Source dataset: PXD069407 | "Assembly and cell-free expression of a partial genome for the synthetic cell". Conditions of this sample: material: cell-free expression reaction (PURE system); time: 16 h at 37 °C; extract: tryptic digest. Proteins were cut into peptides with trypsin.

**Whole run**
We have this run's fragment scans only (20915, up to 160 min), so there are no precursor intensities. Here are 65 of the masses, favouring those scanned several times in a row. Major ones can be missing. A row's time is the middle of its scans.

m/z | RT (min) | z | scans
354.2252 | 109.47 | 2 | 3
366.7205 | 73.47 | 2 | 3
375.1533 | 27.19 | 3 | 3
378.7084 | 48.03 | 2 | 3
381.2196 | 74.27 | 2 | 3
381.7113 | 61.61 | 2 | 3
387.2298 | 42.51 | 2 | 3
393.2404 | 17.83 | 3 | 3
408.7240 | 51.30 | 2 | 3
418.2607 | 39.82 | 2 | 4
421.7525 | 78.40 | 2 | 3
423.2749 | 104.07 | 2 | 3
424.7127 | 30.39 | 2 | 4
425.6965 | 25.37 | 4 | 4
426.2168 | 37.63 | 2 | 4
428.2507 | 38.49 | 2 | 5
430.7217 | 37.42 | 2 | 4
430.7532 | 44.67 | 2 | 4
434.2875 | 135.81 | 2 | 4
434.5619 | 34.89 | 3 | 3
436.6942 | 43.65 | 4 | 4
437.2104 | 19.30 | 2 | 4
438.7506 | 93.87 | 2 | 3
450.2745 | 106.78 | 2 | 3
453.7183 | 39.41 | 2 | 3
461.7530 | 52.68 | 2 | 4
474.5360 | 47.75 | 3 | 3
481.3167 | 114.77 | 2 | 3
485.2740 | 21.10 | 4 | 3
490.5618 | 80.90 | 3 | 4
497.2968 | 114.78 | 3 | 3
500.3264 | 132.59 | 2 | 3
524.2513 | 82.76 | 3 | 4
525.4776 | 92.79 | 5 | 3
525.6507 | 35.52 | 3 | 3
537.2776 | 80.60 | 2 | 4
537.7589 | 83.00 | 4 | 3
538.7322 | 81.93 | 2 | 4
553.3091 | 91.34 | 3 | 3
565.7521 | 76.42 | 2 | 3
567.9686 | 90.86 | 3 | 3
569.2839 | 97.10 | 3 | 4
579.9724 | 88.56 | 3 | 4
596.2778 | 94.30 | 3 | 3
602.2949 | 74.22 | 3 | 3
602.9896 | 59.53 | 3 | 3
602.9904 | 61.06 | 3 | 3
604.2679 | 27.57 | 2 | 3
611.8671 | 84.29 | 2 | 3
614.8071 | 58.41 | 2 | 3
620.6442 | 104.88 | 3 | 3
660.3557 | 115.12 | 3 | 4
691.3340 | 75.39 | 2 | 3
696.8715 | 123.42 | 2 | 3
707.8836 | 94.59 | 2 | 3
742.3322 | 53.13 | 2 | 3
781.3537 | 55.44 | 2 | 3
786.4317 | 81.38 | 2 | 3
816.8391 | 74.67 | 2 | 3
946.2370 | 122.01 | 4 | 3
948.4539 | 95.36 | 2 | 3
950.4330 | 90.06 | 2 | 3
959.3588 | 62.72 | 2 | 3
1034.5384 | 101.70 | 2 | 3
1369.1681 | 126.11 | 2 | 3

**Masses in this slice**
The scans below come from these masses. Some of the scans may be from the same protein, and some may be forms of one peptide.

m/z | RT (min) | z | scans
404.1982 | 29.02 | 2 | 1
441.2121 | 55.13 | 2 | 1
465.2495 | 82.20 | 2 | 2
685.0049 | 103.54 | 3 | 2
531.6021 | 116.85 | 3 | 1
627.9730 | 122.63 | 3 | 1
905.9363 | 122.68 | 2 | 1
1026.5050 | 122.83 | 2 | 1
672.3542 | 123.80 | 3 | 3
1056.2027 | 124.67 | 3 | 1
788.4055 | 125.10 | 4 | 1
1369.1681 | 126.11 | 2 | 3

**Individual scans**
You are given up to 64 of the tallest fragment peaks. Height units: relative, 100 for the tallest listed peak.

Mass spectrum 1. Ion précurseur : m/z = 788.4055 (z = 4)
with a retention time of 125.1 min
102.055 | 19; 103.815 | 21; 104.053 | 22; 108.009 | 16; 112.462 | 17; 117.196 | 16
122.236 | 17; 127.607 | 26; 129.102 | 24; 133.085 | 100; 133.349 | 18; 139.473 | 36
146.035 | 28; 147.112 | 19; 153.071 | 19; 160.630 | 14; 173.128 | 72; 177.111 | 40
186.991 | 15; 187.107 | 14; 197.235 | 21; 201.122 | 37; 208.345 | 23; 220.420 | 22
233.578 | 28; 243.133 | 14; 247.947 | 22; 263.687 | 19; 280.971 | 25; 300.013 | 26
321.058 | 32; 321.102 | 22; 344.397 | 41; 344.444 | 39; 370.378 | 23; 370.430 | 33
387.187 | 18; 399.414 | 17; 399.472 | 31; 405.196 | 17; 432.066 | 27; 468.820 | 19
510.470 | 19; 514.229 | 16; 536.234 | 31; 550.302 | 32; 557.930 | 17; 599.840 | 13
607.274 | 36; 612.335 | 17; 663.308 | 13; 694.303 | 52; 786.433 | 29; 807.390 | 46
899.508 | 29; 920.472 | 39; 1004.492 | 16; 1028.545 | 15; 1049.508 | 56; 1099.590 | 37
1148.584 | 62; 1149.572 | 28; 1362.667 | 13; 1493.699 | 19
Leading candidate: SITKDQIIEAVAAMSVMDVVELISAMEEK
Probability: 0.99
Peak labels: y1 at 147.112 | y3 at 405.196 | y4 at 536.234 | y5 at 607.274 | y6 at 694.303 | y7 at 807.390 | y8 at 920.472 | y9 at 1049.508 | y10 at 1148.584 | y12 at 1362.667 | y13 at 1493.699 | b2 at 201.122 | b7 at 786.433 | b8 at 899.508 | b9 at 1028.545 | b10 at 1099.590 | b10 2+ at 550.302 | b11 2+ at 599.840 | y1-H2O at 129.102 | y3-H2O at 387.187 | a2 at 173.128 | imm. E at 102.055 | imm. M at 104.053

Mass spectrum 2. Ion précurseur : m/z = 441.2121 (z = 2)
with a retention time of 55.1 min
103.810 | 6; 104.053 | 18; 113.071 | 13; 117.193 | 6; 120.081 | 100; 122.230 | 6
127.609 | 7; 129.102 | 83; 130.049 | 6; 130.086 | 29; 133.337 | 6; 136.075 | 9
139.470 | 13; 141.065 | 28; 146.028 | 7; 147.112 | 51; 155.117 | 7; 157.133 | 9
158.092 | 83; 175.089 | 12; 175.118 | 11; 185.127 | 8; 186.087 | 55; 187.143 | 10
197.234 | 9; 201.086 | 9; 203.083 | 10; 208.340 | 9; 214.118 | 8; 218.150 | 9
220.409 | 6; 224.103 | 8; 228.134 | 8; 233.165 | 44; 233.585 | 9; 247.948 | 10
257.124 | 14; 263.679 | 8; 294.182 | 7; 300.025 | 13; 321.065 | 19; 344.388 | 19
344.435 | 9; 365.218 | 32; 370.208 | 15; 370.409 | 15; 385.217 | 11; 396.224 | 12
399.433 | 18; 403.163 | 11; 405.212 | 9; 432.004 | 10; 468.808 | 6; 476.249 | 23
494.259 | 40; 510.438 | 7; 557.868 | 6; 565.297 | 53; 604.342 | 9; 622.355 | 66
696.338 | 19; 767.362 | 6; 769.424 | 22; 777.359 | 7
Leading candidate: GGMAKMMR
Probability: 0.25
Other possibilities: GGAMKMMR, 0.05
Peak labels (best match): y1 at 175.118 | y4 at 565.297 | y6 at 767.362 | y1-NH3 at 158.092 | imm. M at 104.053
Looks chimeric with: LFKEFAK, charge 2, m/z 441.76; its peaks: y1 at 147.112 | y2 at 218.150 | y3 at 365.218 | y4 at 494.259 | y5 at 622.355 | y6 at 769.424

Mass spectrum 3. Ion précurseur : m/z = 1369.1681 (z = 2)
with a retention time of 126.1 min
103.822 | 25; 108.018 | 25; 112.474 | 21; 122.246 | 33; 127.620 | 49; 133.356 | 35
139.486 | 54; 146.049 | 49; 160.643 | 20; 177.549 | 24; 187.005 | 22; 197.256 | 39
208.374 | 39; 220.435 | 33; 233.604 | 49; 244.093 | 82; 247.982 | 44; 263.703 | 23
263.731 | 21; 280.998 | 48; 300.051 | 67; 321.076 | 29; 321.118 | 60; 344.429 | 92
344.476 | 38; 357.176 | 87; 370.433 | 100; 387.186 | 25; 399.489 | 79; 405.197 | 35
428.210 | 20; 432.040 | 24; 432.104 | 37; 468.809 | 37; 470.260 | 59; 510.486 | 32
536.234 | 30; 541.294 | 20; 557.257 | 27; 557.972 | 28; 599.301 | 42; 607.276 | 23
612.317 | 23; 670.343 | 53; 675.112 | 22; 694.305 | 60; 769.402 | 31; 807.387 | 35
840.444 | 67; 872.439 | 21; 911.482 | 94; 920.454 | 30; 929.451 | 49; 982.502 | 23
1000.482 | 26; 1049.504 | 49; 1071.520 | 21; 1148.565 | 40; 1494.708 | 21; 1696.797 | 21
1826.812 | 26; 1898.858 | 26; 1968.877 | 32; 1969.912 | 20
Relative to scan 1, the neutral mass is about 413.27 Da lighter. The peaks in common include that scan's y3, y4, y5, y6, y7, y9 and y10.
Leading candidate: DQIIEAVAAMSVM[+15.9949]DVVELISAMEEK
Probability: 0.85
Other possibilities: DQIIEAVAAM[+15.9949]SVMDVVELISAMEEK, 0.15
Peak labels (best match): y3 at 405.197 | y4 at 536.234 | y5 at 607.276 | y6 at 694.305 | y7 at 807.387 | y9 at 1049.504 | y10 at 1148.565 | b2 at 244.093 | b3 at 357.176 | b4 at 470.260 | b5 at 599.301 | b6 at 670.343 | b7 at 769.402 | b8 at 840.444 | b9 at 911.482 | y3-H2O at 387.186

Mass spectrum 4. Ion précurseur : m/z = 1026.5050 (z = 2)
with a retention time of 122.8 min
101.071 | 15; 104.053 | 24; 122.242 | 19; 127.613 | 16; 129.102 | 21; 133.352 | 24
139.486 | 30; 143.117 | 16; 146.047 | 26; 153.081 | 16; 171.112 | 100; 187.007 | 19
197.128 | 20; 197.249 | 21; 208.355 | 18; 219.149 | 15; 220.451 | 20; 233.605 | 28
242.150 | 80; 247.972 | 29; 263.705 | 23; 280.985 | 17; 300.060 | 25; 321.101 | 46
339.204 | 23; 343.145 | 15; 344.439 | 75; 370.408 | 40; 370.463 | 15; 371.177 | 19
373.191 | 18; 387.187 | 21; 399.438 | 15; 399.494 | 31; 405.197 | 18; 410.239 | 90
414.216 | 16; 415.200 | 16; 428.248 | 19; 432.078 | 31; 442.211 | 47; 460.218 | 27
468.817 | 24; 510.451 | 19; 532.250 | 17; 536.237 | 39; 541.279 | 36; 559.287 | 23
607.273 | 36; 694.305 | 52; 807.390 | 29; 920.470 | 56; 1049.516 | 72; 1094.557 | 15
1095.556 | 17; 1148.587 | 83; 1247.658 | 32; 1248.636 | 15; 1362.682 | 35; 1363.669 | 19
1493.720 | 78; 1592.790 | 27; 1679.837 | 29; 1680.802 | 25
Relative to scan 1, the neutral mass is about 1098.60 Da lighter. The peaks in common include that scan's y5, y6, y7, y8, y9, y10, y12 and y13.
Leading candidate: VAAMSVMDVVELISAMEEK
Probability: 0.99
Peak labels: y3 at 405.197 | y4 at 536.237 | y5 at 607.273 | y6 at 694.305 | y7 at 807.390 | y8 at 920.470 | y9 at 1049.516 | y10 at 1148.587 | y11 at 1247.658 | y12 at 1362.682 | y13 at 1493.720 | y14 at 1592.790 | y15 at 1679.837 | b2 at 171.112 | b3 at 242.150 | b4 at 373.191 | b5 at 460.218 | b6 at 559.287 | y1-H2O at 129.102 | y3-H2O at 387.187 | b5-H2O at 442.211 | b6-H2O at 541.279 | a2 at 143.117 | imm. M at 104.053

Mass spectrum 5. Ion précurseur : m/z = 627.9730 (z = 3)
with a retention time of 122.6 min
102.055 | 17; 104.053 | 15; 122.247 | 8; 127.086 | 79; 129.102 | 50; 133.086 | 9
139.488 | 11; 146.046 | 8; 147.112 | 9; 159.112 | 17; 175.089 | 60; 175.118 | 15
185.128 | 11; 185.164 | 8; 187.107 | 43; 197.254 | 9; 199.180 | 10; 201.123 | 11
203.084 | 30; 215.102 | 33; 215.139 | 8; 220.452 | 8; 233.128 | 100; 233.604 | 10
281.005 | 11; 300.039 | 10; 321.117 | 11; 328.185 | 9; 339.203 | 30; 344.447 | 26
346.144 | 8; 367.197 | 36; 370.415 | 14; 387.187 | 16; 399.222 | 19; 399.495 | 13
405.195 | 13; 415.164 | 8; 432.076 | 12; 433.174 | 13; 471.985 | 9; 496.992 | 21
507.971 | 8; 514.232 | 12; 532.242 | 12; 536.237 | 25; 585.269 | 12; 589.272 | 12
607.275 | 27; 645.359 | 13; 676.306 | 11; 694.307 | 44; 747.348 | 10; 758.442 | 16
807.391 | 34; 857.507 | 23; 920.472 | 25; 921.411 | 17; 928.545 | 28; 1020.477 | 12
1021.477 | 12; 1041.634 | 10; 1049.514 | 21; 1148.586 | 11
Compared with scan 4, the neutral mass is about 170.10 Da lighter. Recurring here: that scan's y3, y4, y5, y6, y7, y8, y9 and y10.
Leading candidate: AMSVMDVVELISAMEEK
Probability: 0.99
Peak labels: y1 at 147.112 | y3 at 405.195 | y4 at 536.237 | y5 at 607.275 | y6 at 694.307 | y7 at 807.391 | y8 at 920.472 | y9 at 1049.514 | y10 at 1148.586 | b2 at 203.084 | y1-H2O at 129.102 | y3-H2O at 387.187 | y5-H2O at 589.272 | a2 at 175.089 | int. VVE at 328.185 | int. VMD at 346.144 | int. SVMD at 433.174 | imm. E at 102.055 | imm. M at 104.053

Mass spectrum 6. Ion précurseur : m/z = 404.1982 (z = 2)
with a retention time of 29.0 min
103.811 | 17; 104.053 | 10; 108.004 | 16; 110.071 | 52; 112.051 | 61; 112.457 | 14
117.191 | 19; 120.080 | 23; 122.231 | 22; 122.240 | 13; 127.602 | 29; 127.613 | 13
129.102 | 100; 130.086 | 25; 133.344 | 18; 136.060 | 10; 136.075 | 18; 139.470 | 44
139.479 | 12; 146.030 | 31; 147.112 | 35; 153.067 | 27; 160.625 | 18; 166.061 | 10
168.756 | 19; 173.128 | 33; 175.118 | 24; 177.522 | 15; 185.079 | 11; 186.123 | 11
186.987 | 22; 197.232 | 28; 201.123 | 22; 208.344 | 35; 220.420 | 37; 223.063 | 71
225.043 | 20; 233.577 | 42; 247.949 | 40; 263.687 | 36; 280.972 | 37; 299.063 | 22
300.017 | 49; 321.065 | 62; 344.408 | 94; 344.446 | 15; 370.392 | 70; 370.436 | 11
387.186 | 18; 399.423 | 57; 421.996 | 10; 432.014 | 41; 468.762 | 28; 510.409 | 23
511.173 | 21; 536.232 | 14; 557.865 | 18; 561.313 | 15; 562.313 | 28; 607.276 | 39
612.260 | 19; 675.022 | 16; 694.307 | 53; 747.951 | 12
Against scan 5, the neutral mass is about 1074.52 Da lighter. Recurring here: that scan's y1, y4, y5 and y6.
Leading candidate: ISAMEEK
Probability: 0.80
Peak labels: y1 at 147.112 | y4 at 536.232 | y5 at 607.276 | y6 at 694.307 | b2 at 201.123 | y1-H2O at 129.102 | y1-NH3 at 130.086 | y3-H2O at 387.186 | a2 at 173.128 | imm. M at 104.053

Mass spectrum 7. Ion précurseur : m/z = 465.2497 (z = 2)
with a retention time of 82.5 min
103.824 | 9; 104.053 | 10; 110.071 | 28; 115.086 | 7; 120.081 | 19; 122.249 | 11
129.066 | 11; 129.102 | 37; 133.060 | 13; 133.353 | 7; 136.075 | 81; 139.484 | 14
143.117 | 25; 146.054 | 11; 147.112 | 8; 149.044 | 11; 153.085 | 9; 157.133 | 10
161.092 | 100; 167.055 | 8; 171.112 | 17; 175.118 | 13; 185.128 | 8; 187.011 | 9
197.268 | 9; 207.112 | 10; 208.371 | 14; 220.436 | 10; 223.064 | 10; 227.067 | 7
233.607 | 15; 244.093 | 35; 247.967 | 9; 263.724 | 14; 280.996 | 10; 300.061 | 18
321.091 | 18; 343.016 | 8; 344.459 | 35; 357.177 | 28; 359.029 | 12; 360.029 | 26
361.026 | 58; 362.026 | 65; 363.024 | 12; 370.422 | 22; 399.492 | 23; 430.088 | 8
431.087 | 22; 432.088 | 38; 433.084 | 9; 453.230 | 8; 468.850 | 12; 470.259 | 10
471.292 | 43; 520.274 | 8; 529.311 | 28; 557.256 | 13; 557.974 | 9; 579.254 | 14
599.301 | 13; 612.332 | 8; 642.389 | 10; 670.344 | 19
Compared with scan 3, the neutral mass is about 1807.84 Da lighter. Shared peaks include that scan's b2, b3, b4, b5 and b6.
Leading candidate: DQIIEAVAA
Probability: 0.99
Peak labels: y2 at 161.092 | b2 at 244.093 | b3 at 357.177 | b4 at 470.259 | b5 at 599.301 | b6 at 670.344 | b2-NH3 at 227.067 | b4-NH3 at 453.230

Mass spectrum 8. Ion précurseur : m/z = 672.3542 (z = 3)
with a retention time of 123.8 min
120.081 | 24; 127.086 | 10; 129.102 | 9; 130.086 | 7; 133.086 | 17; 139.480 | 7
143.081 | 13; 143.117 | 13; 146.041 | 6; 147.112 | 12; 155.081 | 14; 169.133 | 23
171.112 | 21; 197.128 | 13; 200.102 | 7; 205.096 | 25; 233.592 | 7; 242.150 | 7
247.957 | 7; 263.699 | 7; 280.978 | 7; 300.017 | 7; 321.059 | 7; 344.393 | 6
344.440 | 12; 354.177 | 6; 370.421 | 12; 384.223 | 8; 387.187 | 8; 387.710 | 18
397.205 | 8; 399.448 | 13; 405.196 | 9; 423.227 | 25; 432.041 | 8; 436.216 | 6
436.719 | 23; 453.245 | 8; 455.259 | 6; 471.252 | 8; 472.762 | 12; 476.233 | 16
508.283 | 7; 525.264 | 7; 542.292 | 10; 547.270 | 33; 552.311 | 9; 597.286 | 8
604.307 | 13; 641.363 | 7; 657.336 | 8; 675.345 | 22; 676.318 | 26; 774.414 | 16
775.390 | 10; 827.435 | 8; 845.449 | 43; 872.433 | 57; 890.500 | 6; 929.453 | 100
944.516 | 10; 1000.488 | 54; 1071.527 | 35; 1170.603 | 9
Leading candidate: FGVSAAAAVAVAAGPVEAAEEK
Probability: 0.99
Peak labels: y1 at 147.112 | y3 at 405.196 | y4 at 476.233 | y5 at 547.270 | y6 at 676.318 | y8 at 872.433 | y8 2+ at 436.719 | y9 at 929.453 | y10 at 1000.488 | y11 at 1071.527 | y12 at 1170.603 | b2 at 205.096 | b7 at 604.307 | b8 at 675.345 | b9 at 774.414 | b10 at 845.449 | b11 at 944.516 | y1-H2O at 129.102 | y1-NH3 at 130.086 | y3-H2O at 387.187 | b8-H2O at 657.336 | b10-H2O at 827.435 | int. GP-CO at 127.086 | int. AA at 143.081 | int. AV-CO at 143.117 | int. GP at 155.081 | int. PV-CO at 169.133 | int. AV at 171.112 | int. PV at 197.128 | int. AAG at 200.102 | int. AAV at 242.150 | int. PVEA at 397.205 | int. PVEAAE at 597.286 | imm. F at 120.081

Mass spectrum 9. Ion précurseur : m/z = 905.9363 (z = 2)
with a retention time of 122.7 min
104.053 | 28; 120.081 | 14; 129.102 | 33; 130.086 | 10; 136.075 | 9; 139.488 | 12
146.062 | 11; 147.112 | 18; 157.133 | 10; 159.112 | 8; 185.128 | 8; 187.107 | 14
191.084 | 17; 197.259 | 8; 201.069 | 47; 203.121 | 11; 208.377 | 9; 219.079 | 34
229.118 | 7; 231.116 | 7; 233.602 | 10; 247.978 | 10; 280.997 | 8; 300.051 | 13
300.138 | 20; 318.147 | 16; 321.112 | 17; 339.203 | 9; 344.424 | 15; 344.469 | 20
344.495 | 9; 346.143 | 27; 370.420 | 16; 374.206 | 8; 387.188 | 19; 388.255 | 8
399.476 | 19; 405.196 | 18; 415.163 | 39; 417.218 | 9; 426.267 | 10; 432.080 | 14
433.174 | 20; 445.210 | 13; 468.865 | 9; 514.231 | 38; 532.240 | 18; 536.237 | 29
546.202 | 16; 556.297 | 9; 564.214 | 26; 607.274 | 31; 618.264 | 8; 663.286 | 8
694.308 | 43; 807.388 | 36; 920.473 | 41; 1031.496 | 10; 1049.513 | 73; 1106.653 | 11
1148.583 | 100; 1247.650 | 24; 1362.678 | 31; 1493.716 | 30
Relative to scan 5, this peptide measures about 71.04 Da lighter. The peaks in common include scan 5's y3, y4, y5, y6, y7, y8, y9 and y10.
Leading candidate: MSVMDVVELISAMEEK
Probability: 0.99
Peak labels: y1 at 147.112 | y3 at 405.196 | y4 at 536.237 | y5 at 607.274 | y6 at 694.308 | y7 at 807.388 | y8 at 920.473 | y9 at 1049.513 | y10 at 1148.583 | y11 at 1247.650 | y12 at 1362.678 | y13 at 1493.716 | b2 at 219.079 | b3 at 318.147 | b5 at 564.214 | b6 at 663.286 | y1-H2O at 129.102 | y1-NH3 at 130.086 | y3-H2O at 387.188 | y9-H2O at 1031.496 | b2-H2O at 201.069 | b3-H2O at 300.138 | b5-H2O at 546.202 | a2 at 191.084 | int. SV-CO at 159.112 | int. SV at 187.107 | int. VM-CO at 203.121 | int. VE at 229.118 | int. VM at 231.116 | int. VMD at 346.143 | int. SVMD at 433.174 | int. VMDV at 445.210 | imm. M at 104.053

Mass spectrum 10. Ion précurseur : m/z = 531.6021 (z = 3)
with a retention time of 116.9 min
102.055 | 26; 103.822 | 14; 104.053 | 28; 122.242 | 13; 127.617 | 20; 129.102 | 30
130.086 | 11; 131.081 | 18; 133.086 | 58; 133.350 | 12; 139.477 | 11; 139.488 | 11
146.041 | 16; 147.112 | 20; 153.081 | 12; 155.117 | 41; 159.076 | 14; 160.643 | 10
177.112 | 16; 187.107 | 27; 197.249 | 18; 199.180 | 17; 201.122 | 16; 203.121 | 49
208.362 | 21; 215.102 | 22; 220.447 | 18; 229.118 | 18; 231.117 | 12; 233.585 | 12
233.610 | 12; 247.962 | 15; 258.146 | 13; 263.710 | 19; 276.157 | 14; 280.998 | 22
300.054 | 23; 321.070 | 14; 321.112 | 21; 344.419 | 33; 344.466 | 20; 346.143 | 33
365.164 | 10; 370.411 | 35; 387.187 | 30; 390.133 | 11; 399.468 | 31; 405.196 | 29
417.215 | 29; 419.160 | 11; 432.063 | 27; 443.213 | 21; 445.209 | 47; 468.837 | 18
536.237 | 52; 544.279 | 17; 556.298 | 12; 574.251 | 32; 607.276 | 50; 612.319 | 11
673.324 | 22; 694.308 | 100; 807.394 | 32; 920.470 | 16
Compared with scan 9, the neutral mass is about 218.07 Da lighter. Recurring here: that scan's y1, y3, y4, y5, y6, y7 and y8. Moved by the same mass: scan 9's b5 to 346.143 (b3 here), b6 to 445.209 (b4 here).
Leading candidate: VMDVVELISAMEEK
Probability: 0.99
Peak labels: y1 at 147.112 | y2 at 276.157 | y3 at 405.196 | y4 at 536.237 | y5 at 607.276 | y6 at 694.308 | y7 at 807.394 | y8 at 920.470 | b2 at 231.117 | b3 at 346.143 | b4 at 445.209 | b5 at 544.279 | b6 at 673.324 | y1-H2O at 129.102 | y1-NH3 at 130.086 | y2-H2O at 258.146 | y3-H2O at 387.187 | a2 at 203.121 | a4 at 417.215 | int. MEE at 390.133 | int. SAME at 419.160 | int. DVVE at 443.213 | imm. E at 102.055 | imm. M at 104.053

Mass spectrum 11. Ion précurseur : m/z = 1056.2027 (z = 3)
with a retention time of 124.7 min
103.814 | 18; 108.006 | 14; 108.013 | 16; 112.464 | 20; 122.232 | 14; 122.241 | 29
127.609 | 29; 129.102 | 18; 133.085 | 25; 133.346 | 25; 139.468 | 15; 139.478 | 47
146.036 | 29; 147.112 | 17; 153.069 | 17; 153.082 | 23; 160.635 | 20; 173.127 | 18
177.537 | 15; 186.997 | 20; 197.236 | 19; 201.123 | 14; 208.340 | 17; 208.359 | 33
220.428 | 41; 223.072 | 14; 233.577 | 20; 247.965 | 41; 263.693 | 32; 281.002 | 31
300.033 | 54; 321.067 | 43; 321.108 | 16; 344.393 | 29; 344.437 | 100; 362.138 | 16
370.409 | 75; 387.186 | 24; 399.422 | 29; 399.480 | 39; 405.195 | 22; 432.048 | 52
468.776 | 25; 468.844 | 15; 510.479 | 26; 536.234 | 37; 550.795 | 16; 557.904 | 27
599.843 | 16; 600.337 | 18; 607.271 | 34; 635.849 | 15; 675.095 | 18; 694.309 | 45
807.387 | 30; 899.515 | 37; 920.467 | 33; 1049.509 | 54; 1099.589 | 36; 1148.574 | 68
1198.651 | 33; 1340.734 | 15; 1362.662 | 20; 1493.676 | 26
Compared with scan 1, the neutral mass is about 15.99 Da heavier. The peaks in common include scan 1's y4, y5, y6, y7, y8, y9, y10 and y12.
Leading candidate: SITKDQIIEAVAAMSVM[+15.9949]DVVELISAMEEK
Probability: 0.65
Other possibilities: SITKDQIIEAVAAM[+15.9949]SVMDVVELISAMEEK, 0.35
Peak labels (best match): y1 at 147.112 | y3 at 405.195 | y4 at 536.234 | y5 at 607.271 | y6 at 694.309 | y7 at 807.387 | y8 at 920.467 | y9 at 1049.509 | y10 at 1148.574 | y12 at 1362.662 | b2 at 201.123 | b8 at 899.515 | b10 at 1099.589 | b11 at 1198.651 | b13 at 1340.734 | y1-H2O at 129.102 | y3-H2O at 387.186 | a2 at 173.127 | int. VM[+15.9949]D at 362.138

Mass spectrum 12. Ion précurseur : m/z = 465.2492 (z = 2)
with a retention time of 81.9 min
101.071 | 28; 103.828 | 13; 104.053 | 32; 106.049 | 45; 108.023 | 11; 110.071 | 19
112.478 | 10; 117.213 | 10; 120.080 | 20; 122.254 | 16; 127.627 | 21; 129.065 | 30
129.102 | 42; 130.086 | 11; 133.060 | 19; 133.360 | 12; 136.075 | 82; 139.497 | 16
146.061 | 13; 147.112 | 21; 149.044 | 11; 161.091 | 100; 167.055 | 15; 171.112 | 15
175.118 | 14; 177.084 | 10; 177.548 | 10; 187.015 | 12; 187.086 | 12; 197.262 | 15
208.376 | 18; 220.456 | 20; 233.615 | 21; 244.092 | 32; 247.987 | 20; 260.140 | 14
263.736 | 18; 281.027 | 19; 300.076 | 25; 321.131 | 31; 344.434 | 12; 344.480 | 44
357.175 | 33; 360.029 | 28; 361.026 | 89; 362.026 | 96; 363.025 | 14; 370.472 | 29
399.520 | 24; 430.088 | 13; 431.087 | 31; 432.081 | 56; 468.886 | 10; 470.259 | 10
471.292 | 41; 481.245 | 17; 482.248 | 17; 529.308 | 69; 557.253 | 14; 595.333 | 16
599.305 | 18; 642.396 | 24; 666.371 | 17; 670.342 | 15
Same precursor as scan 7. The peaks in common include that scan's b2, b3, b4, b5, b6 and y2.
Leading candidate: DQIIEAVAA
Probability: 0.80
Peak labels: y2 at 161.091 | b2 at 244.092 | b3 at 357.175 | b4 at 470.259 | b5 at 599.305 | b6 at 670.342 | imm. Q at 101.071

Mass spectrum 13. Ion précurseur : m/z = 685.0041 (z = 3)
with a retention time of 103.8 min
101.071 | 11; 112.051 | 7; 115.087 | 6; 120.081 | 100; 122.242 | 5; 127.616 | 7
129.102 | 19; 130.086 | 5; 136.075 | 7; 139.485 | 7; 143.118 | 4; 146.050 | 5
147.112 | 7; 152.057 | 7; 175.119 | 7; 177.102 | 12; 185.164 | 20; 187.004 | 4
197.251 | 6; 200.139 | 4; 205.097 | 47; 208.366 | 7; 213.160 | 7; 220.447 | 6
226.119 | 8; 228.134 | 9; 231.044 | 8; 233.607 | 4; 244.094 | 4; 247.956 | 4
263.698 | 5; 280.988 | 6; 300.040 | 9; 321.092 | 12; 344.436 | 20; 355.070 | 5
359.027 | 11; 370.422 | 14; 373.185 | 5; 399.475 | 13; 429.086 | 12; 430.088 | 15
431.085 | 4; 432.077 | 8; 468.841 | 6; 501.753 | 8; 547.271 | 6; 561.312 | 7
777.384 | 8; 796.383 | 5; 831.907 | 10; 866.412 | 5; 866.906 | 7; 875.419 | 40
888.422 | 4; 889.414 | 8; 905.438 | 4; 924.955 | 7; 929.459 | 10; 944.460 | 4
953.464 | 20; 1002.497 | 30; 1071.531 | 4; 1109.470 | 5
Leading candidate: FGVSAAAAVAVAAGPVEAAEEK and a potassium ion in place of a proton (+37.956 Da), position not fixed by the fragments
Probability: 0.40
Peak labels: y1 at 147.112 | y5 at 547.271 | y11 at 1109.470 | y17 2+ at 796.383 | y18 2+ at 831.907 | y19 2+ at 875.419 | y20 2+ at 924.955 | y21 2+ at 953.464 | b2 at 205.097 | y1-H2O at 129.102 | y1-NH3 at 130.086 | y19-H2O 2+ at 866.412 | y19-NH3 2+ at 866.906 | y21-H2O 2+ at 944.460 | b4-H2O at 373.185 | a2 at 177.102 | int. AGP at 226.119 | imm. F at 120.081

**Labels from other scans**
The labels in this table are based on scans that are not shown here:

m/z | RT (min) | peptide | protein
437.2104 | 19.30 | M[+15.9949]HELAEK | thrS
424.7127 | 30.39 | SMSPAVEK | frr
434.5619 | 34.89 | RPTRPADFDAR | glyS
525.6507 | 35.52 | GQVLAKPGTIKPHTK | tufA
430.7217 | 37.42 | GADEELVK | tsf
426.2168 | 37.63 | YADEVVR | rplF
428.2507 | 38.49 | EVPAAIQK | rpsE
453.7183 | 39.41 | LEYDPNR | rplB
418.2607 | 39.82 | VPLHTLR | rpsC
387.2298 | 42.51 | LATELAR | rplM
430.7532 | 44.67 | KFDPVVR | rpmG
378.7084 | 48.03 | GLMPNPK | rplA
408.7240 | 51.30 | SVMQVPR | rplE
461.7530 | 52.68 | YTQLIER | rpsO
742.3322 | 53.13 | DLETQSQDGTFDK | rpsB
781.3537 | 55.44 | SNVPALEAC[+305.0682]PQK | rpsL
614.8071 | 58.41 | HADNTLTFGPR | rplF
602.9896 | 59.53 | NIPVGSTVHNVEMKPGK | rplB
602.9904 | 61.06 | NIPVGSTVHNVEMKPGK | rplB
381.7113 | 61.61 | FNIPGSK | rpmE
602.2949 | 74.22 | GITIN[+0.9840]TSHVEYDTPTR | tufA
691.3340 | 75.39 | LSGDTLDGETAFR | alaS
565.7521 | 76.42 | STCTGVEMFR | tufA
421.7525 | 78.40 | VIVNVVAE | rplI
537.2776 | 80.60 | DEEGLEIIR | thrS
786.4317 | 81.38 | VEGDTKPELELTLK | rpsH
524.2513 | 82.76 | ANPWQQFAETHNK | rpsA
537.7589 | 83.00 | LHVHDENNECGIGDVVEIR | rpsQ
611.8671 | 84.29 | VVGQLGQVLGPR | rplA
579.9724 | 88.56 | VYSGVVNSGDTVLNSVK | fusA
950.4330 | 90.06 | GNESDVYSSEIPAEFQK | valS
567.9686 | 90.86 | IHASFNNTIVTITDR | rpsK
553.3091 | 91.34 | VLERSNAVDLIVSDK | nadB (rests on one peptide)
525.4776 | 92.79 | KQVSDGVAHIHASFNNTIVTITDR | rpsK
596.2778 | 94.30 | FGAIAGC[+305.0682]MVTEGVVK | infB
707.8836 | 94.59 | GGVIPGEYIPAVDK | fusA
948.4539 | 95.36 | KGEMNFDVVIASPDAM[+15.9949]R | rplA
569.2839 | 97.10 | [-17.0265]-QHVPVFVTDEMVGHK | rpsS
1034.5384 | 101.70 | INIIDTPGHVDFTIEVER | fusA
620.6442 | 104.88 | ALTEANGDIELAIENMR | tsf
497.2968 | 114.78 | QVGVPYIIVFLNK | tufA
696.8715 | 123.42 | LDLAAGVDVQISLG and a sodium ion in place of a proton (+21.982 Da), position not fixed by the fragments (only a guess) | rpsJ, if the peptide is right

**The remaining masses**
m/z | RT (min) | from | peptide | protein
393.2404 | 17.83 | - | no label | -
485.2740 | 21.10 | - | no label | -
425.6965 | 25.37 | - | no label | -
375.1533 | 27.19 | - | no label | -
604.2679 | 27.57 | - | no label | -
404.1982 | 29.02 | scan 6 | ISAMEEK (uncertain) | rplL, if the peptide is right
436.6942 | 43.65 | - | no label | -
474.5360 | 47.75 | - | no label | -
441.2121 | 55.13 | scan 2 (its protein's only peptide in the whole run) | GGMAKMMR (only a guess) | ffh, if the peptide is right (rests on one peptide)
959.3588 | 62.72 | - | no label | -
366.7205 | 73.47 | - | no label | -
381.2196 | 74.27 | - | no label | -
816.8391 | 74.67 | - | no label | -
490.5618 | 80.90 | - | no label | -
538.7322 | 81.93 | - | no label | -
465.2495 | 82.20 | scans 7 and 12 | DQIIEAVAA | rplL
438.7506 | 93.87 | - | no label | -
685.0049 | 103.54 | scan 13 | FGVSAAAAVAVAAGPVEAAEEK, carrying a potassium ion in place of a proton (+37.956 Da) at an undetermined site (only a guess) | rplL, if the peptide is right
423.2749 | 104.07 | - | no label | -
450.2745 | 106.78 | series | likely a PEG-type polymer or detergent, one of a series with steps of C2H4O | -
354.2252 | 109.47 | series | likely a PEG-type polymer or detergent, one of a series with steps of C2H4O | -
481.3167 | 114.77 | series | likely a PEG-type polymer or detergent, one of a series with steps of C2H4O | -
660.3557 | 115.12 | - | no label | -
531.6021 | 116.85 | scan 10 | VMDVVELISAMEEK | rplL
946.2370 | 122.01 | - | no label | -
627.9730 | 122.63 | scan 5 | AMSVMDVVELISAMEEK | rplL
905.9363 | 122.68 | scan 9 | MSVMDVVELISAMEEK | rplL
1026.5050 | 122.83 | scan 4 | VAAMSVMDVVELISAMEEK | rplL
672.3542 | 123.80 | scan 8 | FGVSAAAAVAVAAGPVEAAEEK | rplL
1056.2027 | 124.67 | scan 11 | SITKDQIIEAVAAMSVM[+15.9949]DVVELISAMEEK (site uncertain) | rplL
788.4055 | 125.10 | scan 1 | SITKDQIIEAVAAMSVMDVVELISAMEEK | rplL
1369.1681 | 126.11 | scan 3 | DQIIEAVAAMSVM[+15.9949]DVVELISAMEEK (site uncertain) | rplL
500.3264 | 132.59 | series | likely a PEG-type polymer or detergent, one of a series with steps of C2H4O | -
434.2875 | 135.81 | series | likely a PEG-type polymer or detergent, one of a series with steps of C2H4O | -

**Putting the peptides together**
- Scans 1, 3, 4, 5, 7, 8, 9, 10 and 11: 8 peptides of Large ribosomal subunit protein bL12 (rplL, P0A7K4, Escherichia coli). These scans cover residues 2-52 of its 121 residues. Scans 6, 12 and 13 may belong here too.